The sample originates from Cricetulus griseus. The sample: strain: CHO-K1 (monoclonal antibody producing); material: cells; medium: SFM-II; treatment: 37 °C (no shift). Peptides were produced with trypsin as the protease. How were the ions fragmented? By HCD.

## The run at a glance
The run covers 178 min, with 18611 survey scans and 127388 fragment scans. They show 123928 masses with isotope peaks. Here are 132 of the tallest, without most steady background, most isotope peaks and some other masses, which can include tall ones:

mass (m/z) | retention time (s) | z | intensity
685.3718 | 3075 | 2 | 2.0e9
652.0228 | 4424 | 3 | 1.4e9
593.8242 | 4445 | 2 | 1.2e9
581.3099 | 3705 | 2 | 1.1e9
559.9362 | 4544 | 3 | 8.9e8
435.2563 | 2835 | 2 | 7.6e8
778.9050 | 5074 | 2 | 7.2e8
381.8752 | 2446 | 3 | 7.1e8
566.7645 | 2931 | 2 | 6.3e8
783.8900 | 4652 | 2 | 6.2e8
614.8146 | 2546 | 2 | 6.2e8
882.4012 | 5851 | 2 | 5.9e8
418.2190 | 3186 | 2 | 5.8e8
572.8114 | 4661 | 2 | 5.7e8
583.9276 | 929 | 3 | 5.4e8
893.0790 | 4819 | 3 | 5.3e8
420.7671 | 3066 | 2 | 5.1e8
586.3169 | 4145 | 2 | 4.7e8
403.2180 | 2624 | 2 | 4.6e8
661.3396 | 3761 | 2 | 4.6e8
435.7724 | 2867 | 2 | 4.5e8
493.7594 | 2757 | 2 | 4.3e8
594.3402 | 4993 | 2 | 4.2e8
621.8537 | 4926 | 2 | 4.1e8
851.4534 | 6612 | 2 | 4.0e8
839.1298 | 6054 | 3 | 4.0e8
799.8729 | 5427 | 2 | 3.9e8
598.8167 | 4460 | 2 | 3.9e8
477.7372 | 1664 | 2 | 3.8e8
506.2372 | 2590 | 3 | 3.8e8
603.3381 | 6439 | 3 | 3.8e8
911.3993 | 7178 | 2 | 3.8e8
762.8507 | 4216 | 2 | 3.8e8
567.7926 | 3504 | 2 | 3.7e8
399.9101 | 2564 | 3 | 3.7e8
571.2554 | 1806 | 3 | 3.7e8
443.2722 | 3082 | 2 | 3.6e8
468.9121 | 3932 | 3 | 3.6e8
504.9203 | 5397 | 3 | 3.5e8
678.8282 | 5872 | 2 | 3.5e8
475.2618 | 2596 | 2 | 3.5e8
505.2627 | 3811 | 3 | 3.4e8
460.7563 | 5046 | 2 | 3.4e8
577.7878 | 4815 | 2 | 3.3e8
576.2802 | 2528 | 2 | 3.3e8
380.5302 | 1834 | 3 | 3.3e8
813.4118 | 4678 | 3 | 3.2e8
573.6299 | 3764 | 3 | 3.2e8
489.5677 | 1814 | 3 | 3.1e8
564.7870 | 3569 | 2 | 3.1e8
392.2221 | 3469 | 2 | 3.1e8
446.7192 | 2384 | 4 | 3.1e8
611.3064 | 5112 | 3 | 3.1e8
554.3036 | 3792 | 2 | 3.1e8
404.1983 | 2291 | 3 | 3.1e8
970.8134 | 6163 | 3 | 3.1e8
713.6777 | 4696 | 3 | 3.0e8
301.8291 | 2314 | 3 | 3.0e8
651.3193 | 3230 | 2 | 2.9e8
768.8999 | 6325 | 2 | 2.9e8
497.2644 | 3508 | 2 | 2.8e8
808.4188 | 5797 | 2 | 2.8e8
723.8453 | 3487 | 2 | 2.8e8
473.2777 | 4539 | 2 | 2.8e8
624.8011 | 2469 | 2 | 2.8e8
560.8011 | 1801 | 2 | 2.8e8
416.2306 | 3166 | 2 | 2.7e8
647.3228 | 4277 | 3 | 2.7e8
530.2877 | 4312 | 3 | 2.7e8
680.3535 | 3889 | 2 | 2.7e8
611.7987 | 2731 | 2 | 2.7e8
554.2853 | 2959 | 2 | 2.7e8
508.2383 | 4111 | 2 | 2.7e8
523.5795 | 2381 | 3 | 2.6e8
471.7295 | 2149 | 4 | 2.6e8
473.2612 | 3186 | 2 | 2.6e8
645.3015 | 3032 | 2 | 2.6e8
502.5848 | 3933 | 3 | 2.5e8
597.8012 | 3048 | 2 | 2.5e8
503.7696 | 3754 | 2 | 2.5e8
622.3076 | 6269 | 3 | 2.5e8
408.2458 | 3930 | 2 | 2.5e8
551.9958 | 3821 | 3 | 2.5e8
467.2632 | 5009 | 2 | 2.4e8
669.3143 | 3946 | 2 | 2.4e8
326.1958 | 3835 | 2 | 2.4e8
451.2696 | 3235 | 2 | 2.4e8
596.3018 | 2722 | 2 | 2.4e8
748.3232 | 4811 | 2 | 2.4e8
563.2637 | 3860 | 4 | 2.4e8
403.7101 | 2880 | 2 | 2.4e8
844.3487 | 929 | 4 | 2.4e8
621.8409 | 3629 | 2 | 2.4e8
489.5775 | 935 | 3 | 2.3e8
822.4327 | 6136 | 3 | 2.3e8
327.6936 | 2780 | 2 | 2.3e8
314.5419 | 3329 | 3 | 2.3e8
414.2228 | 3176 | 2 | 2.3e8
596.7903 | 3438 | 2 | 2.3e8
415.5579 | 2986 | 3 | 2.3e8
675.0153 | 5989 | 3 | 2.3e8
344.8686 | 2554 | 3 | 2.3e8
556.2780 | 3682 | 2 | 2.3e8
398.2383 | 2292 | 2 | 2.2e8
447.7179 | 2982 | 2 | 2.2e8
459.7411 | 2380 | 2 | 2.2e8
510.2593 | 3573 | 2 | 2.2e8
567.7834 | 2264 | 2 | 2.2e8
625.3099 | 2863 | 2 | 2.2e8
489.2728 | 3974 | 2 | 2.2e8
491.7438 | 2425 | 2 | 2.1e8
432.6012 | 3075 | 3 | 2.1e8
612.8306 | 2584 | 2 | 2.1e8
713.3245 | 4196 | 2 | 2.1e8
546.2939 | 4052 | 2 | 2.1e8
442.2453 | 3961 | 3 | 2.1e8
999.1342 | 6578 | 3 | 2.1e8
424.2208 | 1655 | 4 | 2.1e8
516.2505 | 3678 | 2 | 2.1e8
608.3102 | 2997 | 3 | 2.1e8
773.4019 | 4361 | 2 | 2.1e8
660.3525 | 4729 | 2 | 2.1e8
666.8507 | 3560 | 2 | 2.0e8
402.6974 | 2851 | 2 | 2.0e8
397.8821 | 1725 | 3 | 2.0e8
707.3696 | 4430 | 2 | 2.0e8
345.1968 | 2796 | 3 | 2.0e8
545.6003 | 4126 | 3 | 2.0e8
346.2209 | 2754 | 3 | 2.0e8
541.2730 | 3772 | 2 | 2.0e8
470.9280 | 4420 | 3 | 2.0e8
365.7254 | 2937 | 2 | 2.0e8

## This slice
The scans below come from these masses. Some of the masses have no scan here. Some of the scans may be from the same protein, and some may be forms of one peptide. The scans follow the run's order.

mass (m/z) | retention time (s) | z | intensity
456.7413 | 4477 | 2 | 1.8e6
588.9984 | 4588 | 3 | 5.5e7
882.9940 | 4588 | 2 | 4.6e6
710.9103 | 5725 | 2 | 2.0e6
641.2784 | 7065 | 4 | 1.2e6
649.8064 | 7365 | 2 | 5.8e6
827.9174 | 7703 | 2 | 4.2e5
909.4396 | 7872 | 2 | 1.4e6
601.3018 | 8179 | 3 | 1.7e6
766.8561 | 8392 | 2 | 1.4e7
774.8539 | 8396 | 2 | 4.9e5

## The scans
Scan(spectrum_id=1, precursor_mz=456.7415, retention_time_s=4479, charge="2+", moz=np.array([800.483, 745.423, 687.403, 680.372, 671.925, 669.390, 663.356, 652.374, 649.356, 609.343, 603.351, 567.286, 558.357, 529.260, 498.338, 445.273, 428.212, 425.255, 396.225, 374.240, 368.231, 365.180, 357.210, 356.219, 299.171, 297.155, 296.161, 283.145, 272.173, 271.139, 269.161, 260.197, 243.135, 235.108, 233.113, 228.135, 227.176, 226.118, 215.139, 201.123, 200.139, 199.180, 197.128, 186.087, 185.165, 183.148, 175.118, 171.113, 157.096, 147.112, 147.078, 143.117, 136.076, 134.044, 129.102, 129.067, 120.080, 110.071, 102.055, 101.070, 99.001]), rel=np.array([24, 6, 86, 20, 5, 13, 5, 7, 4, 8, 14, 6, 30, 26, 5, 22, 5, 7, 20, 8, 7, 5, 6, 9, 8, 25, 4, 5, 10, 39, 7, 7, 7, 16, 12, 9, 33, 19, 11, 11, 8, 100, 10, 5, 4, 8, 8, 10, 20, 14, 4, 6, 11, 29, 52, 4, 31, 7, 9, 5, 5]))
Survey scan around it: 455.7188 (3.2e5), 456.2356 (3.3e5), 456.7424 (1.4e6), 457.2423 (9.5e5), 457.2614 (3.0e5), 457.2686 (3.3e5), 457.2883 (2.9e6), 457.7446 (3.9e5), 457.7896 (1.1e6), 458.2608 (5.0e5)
Sequence: GVNLPGAAVD
Estimated confidence: 0.99
Protein: Pyruvate kinase (Pkm, A0A9J7K853)
Peak annotations: 129.10 (a2), 134.04 (y1), 157.10 (b2), 226.12 (int. PGA), 233.11 (y2), 271.14 (b3), 297.16 (int. PGAA), 299.17 (int. GAAV), 396.23 (int. PGAAV), 529.26 (y6), 652.37 (a8), 680.37 (b8)

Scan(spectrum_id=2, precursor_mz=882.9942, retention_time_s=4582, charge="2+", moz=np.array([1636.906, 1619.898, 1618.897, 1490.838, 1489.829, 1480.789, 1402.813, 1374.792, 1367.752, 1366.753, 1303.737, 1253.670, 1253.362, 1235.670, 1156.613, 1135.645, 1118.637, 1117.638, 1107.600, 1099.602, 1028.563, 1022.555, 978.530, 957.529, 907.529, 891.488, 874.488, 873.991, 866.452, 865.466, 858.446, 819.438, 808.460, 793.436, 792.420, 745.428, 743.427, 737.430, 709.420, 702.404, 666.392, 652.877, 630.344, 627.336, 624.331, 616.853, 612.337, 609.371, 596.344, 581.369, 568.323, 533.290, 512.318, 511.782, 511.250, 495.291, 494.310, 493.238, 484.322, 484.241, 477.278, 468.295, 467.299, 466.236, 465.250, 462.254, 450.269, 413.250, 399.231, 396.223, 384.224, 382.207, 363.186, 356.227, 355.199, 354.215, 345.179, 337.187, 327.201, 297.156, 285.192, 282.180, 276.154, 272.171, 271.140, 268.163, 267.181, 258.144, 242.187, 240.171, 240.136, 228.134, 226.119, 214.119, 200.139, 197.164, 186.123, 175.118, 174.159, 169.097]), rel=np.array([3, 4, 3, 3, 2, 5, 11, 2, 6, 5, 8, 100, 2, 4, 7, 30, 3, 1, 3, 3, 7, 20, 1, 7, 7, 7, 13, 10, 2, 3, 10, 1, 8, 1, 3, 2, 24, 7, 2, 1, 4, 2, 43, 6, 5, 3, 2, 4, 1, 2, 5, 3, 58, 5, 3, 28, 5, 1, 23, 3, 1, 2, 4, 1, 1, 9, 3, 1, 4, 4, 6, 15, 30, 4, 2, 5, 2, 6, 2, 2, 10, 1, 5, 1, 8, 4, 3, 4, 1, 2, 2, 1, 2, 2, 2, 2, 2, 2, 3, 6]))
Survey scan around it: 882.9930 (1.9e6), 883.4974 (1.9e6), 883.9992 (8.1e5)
Sequence: KGVNLPGAAVDLPAVSEK
Estimated confidence: 0.99
Protein: Pyruvate kinase (Pkm, A0A9J7K853)
Peak annotations: 169.10 (b2-NH3), 186.12 (b2), 200.14 (int. NL-CO), 214.12 (int. VN), 226.12 (int. PGA), 228.13 (int. NL), 258.14 (y2-H2O), 267.18 (b3-H2O), 268.16 (b3-NH3), 271.14 (int. GVN), 276.15 (y2), 282.18 (int. LPA), 285.19 (b3), 297.16 (int. PGAA), 327.20 (int. VNL), 345.18 (y3-H2O), 355.20 (int. PAVS), 363.19 (y3), 382.21 (b4-NH3), 384.22 (int. GVNL), 396.22 (b9-NH3 2+), 399.23 (b4), 462.25 (y4), 484.24 (int. PAVSE), 484.32 (a5), 494.31 (b5-H2O), 495.29 (b5-NH3), 511.25 (int. PGAAVD), 511.78 (b11 2+), 512.32 (b5), 533.29 (y5), 568.32 (b12 2+), 609.37 (b6), 612.34 (y6-H2O), 616.85 (b13 2+), 627.34 (y13 2+), 630.34 (y6), 666.39 (b7), 737.43 (b8), 743.43 (y7), 745.43 (b16 2+), 808.46 (b9), 858.45 (y8), 873.99 (prec-H2O 2+), 874.49 (prec-NH3 2+), 907.53 (b10), 957.53 (y9), 1022.56 (b11), 1028.56 (y10), 1099.60 (y11), 1117.64 (b12-H2O), 1118.64 (b12-NH3), 1135.65 (b12), 1156.61 (y12), 1235.67 (y13-H2O), 1253.67 (y13), 1303.74 (b14), 1366.75 (y14), 1367.75 (y14 isotope), 1402.81 (b15), 1480.79 (y15), 1489.83 (b16), 1490.84 (b16 isotope), 1618.90 (b17), 1619.90 (b17 isotope), 1636.91 (y17)

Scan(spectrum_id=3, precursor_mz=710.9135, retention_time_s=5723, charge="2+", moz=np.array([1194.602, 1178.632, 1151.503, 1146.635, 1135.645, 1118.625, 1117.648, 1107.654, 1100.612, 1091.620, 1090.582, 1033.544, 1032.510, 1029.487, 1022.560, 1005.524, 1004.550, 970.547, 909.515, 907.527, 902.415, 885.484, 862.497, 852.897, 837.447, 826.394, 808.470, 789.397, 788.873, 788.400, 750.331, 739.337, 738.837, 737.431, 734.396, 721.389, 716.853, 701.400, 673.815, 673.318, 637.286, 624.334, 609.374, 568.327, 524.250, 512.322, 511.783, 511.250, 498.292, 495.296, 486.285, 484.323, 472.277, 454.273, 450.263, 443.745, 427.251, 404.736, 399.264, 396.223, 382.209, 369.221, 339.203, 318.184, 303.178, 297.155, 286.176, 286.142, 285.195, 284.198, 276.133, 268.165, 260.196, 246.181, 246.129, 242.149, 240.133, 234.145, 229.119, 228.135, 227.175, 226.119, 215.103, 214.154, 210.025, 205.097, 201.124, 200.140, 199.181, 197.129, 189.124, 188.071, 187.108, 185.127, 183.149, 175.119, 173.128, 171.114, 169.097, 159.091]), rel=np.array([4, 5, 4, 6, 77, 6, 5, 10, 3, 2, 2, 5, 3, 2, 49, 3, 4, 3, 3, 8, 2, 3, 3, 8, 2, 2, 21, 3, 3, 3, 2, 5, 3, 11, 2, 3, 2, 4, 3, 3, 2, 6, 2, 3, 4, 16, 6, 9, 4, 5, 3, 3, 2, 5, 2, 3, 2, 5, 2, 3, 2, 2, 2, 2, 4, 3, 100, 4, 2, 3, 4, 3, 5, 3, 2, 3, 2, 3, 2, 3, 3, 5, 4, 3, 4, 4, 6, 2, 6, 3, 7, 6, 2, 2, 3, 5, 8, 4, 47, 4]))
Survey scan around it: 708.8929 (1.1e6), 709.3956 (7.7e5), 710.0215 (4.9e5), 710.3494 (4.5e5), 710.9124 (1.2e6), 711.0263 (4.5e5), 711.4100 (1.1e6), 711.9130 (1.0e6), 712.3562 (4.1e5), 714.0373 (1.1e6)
Compared with scan 2, the neutral mass is about 344.16 Da lighter. Recurring here: scan 2's b6, b8, b9, b10, b11, b11 2+, b12 and b12 2+. Shifted by that mass: scan 2's y5 to 189.12 (y2 here), y6 to 286.18 (y3 here), y7 to 399.26 (y4 here), y13 to 909.52 (y10 here).
Sequence: KGVNLPGAAVDLPAV
Estimated confidence: 0.99
Protein: Pyruvate kinase (Pkm, A0A9J7K853)
Peak annotations: 169.10 (b2-NH3), 171.11 (y2-H2O), 187.11 (int. VD-CO), 189.12 (y2), 200.14 (int. NL-CO), 201.12 (int. DL-CO), 215.10 (int. VD), 226.12 (int. PGA), 228.14 (int. NL), 229.12 (int. DL), 242.15 (int. AAV), 268.17 (b3-NH3), 285.20 (b3), 286.14 (int. AVD), 286.18 (y3), 297.16 (int. PGAA), 339.20 (int. LPGA), 369.22 (b8 2+), 382.21 (b4-NH3), 396.22 (b9-NH3 2+), 399.26 (y4), 404.74 (b9 2+), 454.27 (b10 2+), 484.32 (a5), 495.30 (b5-NH3), 511.25 (int. PGAAVD), 511.78 (b11 2+), 512.32 (b5), 568.33 (b12 2+), 609.37 (b6), 737.43 (b8), 808.47 (b9), 907.53 (b10), 909.52 (y10), 1004.55 (b11-H2O), 1005.52 (b11-NH3), 1022.56 (b11), 1107.65 (a12), 1117.65 (b12-H2O), 1118.63 (b12-NH3), 1135.65 (b12)

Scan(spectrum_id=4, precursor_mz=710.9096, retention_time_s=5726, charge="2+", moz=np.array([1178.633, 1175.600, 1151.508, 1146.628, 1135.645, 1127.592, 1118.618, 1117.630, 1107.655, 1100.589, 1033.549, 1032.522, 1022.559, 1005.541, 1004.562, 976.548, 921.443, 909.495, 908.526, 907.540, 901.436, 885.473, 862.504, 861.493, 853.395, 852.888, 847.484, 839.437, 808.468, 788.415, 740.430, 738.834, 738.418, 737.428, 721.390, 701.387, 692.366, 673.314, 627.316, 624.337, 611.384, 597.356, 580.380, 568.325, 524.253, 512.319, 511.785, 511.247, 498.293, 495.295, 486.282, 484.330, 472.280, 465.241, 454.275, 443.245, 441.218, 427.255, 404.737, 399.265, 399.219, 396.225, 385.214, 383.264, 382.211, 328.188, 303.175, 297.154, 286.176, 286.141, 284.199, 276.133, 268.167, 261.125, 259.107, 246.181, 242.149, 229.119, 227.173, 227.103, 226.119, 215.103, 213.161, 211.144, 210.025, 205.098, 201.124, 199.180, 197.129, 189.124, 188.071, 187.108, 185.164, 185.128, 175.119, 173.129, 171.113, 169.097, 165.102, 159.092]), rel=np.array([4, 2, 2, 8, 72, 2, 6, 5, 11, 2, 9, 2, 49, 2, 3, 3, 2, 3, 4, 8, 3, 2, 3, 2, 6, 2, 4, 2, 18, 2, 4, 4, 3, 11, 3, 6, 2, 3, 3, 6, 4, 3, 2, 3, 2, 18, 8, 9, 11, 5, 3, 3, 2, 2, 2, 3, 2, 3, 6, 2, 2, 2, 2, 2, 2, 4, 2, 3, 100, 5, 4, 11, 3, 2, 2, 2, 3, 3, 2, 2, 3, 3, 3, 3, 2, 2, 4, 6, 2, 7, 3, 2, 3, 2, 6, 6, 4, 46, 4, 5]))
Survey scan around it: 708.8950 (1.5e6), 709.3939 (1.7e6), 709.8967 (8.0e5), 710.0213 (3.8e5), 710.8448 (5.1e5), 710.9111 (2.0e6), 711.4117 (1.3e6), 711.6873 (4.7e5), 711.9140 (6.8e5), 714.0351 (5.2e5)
The same precursor as scan 3 and at about the same time. The peaks in common include that scan's b11, b11 2+, b12, b12 2+, y2, y3, y4 and y10.
Sequence: KGVNLPGAAVDLPAV
Estimated confidence: 0.99
Protein: Pyruvate kinase (Pkm, A0A9J7K853)
Peak annotations: 169.10 (b2-NH3), 171.11 (y2-H2O), 187.11 (int. VD-CO), 189.12 (y2), 201.12 (int. DL-CO), 211.14 (int. LP), 215.10 (int. VD), 226.12 (int. PGA), 229.12 (int. DL), 242.15 (int. AAV), 268.17 (b3-NH3), 286.14 (int. AVD), 286.18 (y3), 297.15 (int. PGAA), 328.19 (int. VDL), 382.21 (b4-NH3), 396.23 (b9-NH3 2+), 399.27 (y4), 404.74 (b9 2+), 454.28 (b10 2+), 495.30 (b5-NH3), 511.79 (b11 2+), 512.32 (b5), 568.33 (b12 2+), 737.43 (b8), 808.47 (b9), 907.54 (b10), 909.50 (y10), 1004.56 (b11-H2O), 1005.54 (b11-NH3), 1022.56 (b11), 1107.66 (a12), 1117.63 (b12-H2O), 1118.62 (b12-NH3), 1135.65 (b12)

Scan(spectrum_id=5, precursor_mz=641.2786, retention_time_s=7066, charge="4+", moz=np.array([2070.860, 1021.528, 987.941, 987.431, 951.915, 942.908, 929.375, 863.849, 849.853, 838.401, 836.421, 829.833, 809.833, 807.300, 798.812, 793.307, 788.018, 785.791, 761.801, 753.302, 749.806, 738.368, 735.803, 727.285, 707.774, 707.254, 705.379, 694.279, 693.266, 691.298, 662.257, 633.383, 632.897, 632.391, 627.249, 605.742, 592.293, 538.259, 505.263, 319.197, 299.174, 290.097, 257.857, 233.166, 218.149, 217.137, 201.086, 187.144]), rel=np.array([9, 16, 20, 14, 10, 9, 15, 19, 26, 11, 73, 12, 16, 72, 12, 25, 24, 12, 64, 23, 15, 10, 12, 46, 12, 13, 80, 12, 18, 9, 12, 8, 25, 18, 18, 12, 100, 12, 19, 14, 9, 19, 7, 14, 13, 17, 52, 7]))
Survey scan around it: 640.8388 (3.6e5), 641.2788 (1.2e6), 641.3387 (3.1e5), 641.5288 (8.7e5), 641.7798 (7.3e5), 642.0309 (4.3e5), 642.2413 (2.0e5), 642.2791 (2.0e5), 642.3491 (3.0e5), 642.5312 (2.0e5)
Sequence: AESSDVANAVLDGADC[Carbamidomethyl]IMLSGETAK, carrying a calcium ion in place of two protons (+37.947 Da) at an undetermined site
Estimated confidence: 0.40
Protein: Pyruvate kinase (Pkm, A0A9J7K853), if the peptide is right
Peak annotations: 201.09 (b2), 218.15 (y2), 290.10 (int. SSD), 319.20 (y3), 505.26 (y5), 592.29 (y6), 705.38 (y7), 753.30 (y14 2+), 809.83 (y15 2+), 836.42 (y8), 942.91 (y18-H2O 2+), 951.92 (y18 2+), 987.43 (y19 2+)

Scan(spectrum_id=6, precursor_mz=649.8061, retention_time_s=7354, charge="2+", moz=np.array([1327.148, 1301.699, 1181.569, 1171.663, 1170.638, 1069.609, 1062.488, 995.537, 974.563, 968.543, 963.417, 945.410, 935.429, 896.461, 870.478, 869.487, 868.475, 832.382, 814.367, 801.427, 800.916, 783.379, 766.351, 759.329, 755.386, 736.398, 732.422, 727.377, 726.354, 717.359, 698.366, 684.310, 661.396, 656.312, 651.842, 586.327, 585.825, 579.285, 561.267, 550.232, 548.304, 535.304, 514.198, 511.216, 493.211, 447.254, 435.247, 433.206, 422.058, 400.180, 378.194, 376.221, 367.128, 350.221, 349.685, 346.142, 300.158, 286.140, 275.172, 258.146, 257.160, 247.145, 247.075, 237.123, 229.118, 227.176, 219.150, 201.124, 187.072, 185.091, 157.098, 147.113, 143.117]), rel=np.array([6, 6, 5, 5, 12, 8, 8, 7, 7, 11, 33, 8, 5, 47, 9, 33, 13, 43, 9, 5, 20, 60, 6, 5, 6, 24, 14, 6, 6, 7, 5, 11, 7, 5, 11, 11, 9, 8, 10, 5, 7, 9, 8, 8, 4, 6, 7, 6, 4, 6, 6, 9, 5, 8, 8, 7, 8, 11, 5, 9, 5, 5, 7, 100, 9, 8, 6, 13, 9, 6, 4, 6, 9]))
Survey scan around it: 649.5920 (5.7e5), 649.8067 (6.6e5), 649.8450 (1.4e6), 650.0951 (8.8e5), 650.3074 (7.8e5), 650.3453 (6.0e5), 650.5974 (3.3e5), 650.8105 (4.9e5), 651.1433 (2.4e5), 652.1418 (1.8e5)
Sequence: FGVEQGVDMVFA
Estimated confidence: 0.99
Protein: Pyruvate kinase (Pkm, A0A9J7K853)
Peak annotations: 237.12 (y2), 286.14 (int. GVE), 346.14 (int. VDM), 400.18 (int. QGVD), 433.21 (b4), 493.21 (int. DMVF), 561.27 (b5), 717.36 (b7), 814.37 (b8-H2O), 832.38 (b8), 935.43 (a9), 945.41 (b9-H2O), 963.42 (b9), 1062.49 (b10)

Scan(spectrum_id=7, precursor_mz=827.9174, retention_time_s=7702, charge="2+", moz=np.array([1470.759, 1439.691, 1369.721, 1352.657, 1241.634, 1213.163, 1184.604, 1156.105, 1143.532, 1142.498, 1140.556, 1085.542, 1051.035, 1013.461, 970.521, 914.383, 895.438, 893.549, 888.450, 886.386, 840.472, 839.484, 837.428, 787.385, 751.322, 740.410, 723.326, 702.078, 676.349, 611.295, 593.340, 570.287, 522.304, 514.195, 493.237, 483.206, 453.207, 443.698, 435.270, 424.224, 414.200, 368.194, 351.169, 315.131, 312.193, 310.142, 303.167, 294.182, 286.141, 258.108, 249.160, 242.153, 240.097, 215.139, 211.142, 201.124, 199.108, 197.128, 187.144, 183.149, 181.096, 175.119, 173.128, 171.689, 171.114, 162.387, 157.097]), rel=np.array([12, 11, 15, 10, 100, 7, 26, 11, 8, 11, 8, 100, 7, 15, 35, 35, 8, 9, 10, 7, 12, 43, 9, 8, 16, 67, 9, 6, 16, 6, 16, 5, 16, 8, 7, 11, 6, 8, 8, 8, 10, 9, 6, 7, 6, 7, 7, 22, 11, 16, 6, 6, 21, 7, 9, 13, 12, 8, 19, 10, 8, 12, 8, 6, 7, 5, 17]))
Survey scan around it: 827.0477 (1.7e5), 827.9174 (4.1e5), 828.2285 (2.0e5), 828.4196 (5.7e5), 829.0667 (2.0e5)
Sequence: GVEQGVDMVFASFIR
Estimated confidence: 0.99
Protein: Pyruvate kinase (Pkm, A0A9J7K853)
Peak annotations: 157.10 (b2), 175.12 (y1), 240.10 (int. EQ-H2O), 258.11 (int. EQ), 286.14 (b3), 315.13 (int. EQG), 414.20 (b4), 435.27 (y3), 453.21 (b5-H2O), 522.30 (y4), 570.29 (b6), 593.34 (y5), 676.35 (y12-H2O 2+), 740.41 (y6), 839.48 (y7), 970.52 (y8), 1085.54 (y9), 1184.60 (y10), 1241.63 (y11), 1352.66 (y12-NH3), 1369.72 (y12)

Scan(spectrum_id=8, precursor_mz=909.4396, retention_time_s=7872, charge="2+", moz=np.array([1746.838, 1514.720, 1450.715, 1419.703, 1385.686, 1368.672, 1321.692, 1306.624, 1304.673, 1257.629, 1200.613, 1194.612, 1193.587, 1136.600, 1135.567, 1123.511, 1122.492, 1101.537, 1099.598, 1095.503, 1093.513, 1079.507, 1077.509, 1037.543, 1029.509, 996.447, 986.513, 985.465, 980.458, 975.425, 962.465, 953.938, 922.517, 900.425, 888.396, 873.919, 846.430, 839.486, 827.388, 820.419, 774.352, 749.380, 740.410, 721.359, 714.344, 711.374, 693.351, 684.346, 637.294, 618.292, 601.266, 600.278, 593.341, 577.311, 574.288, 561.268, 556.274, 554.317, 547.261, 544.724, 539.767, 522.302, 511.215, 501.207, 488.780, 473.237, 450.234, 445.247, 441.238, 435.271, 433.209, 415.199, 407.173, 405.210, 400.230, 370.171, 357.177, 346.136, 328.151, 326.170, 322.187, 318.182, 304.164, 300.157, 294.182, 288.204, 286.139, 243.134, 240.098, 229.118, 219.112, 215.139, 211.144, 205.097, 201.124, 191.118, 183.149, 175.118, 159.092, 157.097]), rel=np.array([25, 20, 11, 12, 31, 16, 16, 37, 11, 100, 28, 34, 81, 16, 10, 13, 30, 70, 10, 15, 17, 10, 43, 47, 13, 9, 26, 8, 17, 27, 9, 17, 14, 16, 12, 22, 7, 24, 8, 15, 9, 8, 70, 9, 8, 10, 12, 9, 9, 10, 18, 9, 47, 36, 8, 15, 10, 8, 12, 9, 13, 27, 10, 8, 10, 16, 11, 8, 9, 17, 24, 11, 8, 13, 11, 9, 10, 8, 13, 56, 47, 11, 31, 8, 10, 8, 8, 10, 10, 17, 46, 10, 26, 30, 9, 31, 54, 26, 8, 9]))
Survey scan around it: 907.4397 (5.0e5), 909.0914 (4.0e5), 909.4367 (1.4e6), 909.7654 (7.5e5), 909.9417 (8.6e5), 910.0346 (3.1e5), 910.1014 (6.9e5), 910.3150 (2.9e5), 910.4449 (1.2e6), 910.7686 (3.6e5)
Compared with scan 7, this peptide measures about 163.04 Da heavier. The peaks in common include scan 7's y1, y3, y4, y5, y6 and y7.
Sequence: FGVEQGVDM[Oxidation]VFASFIR
Estimated confidence: 0.90
Protein: Pyruvate kinase (Pkm, A0A9J7K853)
Peak annotations: 175.12 (y1), 205.10 (b2), 286.14 (int. GVE), 288.20 (y2), 304.16 (b3), 318.18 (int. VFA), 357.18 (int. VEQ), 405.21 (a4), 415.20 (b4-H2O), 433.21 (b4), 435.27 (y3), 522.30 (y4), 561.27 (b5), 593.34 (y5), 600.28 (b6-H2O), 601.27 (b6-NH3), 618.29 (b6), 684.35 (y12-H2O 2+), 693.35 (y12 2+), 740.41 (y6), 827.39 (y15-NH3 2+), 839.49 (y7), 922.52 (y8-CH4SO), 986.51 (y8), 1037.54 (y9-CH4SO), 1101.54 (y9), 1200.61 (y10), 1257.63 (y11), 1321.69 (y12-CH4SO), 1368.67 (y12-NH3), 1385.69 (y12), 1514.72 (y13)

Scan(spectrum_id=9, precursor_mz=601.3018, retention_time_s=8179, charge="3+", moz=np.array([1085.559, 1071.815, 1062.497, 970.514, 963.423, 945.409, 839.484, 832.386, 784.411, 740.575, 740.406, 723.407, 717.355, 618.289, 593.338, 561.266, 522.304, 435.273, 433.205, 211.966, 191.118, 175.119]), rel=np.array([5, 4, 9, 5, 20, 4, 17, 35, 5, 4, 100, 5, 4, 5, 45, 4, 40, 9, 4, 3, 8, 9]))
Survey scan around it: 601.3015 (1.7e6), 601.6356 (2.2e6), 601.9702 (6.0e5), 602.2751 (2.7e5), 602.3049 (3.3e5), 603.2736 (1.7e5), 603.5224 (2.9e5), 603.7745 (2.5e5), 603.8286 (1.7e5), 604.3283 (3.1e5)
Relative to scan 8, this peptide measures about 15.98 Da lighter. Recurring here: scan 8's b5, b6, y1, y3, y4, y5, y6 and y7. Shifted by that mass: that scan's y8 to 970.51, y9 to 1085.56.
Sequence: FGVEQGVDMVFASFIR
Estimated confidence: 0.99
Protein: Pyruvate kinase (Pkm, A0A9J7K853)
Peak annotations: 175.12 (y1), 433.21 (b4), 435.27 (y3), 522.30 (y4), 561.27 (b5), 593.34 (y5), 618.29 (b6), 717.36 (b7), 740.41 (y6), 832.39 (b8), 839.48 (y7), 945.41 (b9-H2O), 963.42 (b9), 970.51 (y8), 1062.50 (b10), 1085.56 (y9)

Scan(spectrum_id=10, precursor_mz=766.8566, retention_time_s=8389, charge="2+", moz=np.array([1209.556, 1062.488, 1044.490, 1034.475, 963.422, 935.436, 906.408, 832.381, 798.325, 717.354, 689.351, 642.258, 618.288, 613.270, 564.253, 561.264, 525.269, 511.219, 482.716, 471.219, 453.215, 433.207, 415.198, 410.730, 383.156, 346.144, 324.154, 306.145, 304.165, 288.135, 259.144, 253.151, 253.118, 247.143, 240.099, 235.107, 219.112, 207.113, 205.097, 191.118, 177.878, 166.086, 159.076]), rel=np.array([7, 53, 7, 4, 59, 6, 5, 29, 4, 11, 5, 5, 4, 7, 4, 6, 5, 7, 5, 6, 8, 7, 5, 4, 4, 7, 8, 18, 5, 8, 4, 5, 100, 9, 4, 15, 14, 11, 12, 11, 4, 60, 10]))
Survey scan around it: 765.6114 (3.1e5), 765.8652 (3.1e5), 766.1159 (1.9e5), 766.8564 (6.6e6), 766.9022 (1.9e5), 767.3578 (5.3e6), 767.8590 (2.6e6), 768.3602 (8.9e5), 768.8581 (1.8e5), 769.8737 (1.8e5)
Against scan 6, this peptide measures about 234.10 Da heavier. Shared peaks include scan 6's b4, b5, b7, b8, b9 and b10. Moved by the same mass: that scan's y2 to 471.22 (y4 here).
Sequence: FGVEQGVDMVFASF
Estimated confidence: 0.99
Protein: Pyruvate kinase (Pkm, A0A9J7K853)
Peak annotations: 159.08 (int. AS), 166.09 (y1), 191.12 (int. FA-CO), 205.10 (b2), 219.11 (int. FA), 235.11 (y2-H2O), 247.14 (int. VF), 253.12 (y2), 304.17 (b3), 306.15 (y3-H2O), 324.15 (y3), 346.14 (int. VDM), 415.20 (b4-H2O), 433.21 (b4), 453.22 (y4-H2O), 471.22 (y4), 561.26 (b5), 618.29 (b6), 717.35 (b7), 832.38 (b8), 963.42 (b9), 1062.49 (b10), 1209.56 (b11)

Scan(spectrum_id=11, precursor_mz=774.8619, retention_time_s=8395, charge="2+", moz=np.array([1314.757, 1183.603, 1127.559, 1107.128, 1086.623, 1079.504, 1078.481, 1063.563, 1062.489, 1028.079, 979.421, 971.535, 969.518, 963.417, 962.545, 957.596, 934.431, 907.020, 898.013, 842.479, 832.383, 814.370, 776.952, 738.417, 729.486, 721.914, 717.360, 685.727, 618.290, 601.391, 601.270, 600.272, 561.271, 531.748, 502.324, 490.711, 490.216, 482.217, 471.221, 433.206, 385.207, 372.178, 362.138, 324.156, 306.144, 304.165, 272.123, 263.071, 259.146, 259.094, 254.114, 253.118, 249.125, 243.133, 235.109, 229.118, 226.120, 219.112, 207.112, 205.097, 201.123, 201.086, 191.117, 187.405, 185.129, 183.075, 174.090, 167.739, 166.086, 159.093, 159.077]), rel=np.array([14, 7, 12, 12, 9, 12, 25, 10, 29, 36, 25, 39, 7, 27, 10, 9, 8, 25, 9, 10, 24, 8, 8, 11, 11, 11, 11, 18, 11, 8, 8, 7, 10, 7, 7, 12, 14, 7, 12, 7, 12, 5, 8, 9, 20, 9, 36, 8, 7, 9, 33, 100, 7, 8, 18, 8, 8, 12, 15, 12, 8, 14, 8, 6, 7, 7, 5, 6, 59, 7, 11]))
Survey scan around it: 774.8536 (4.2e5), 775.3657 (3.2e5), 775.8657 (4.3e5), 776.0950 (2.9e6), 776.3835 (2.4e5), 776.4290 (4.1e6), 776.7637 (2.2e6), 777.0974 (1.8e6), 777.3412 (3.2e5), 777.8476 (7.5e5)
Relative to scan 10, this peptide measures about 16.01 Da heavier. Shared peaks include that scan's b5, b6, b7, b8, y1, y2, y3 and y4. Moved by the same mass: scan 10's b9 to 979.42, b10 to 1078.48.
Sequence: FGVEQGVDM[Oxidation]VFASF
Estimated confidence: 0.90
Protein: Pyruvate kinase (Pkm, A0A9J7K853)
Peak annotations: 166.09 (y1), 205.10 (b2), 235.11 (y2-H2O), 253.12 (y2), 272.12 (int. GVD), 304.17 (b3), 306.14 (y3-H2O), 324.16 (y3), 362.14 (int. VDM[Oxidation]), 433.21 (b4), 471.22 (y4), 561.27 (b5), 600.27 (b6-H2O), 601.27 (b6-NH3), 618.29 (b6), 717.36 (b7), 814.37 (b8-H2O), 832.38 (b8), 979.42 (b9), 1078.48 (b10)

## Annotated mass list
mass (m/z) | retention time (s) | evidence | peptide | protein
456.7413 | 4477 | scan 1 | GVNLPGAAVD | Pkm
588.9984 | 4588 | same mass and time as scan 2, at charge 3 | KGVNLPGAAVDLPAVSEK | Pkm
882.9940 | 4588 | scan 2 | KGVNLPGAAVDLPAVSEK | Pkm
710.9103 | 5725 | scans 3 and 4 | KGVNLPGAAVDLPAV | Pkm
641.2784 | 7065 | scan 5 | AESSDVANAVLDGADC[Carbamidomethyl]IMLSGETAK and a calcium ion in place of two protons (+37.947 Da), position not fixed by the fragments (only a guess) | Pkm, if the peptide is right
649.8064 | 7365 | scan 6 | FGVEQGVDMVFA | Pkm
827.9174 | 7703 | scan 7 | GVEQGVDMVFASFIR | Pkm
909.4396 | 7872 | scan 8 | FGVEQGVDM[Oxidation]VFASFIR | Pkm
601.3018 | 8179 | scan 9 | FGVEQGVDMVFASFIR | Pkm
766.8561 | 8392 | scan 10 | FGVEQGVDMVFASF | Pkm
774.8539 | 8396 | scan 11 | FGVEQGVDM[Oxidation]VFASF | Pkm

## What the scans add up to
- Scans 1, 2, 3, 4, 6, 7, 8, 9, 10 and 11: 7 peptides of Pyruvate kinase (Pkm, A0A9J7K853). These scans cover residues 267-284 and 291-306 of its 591 residues. Scan 5 may belong here too.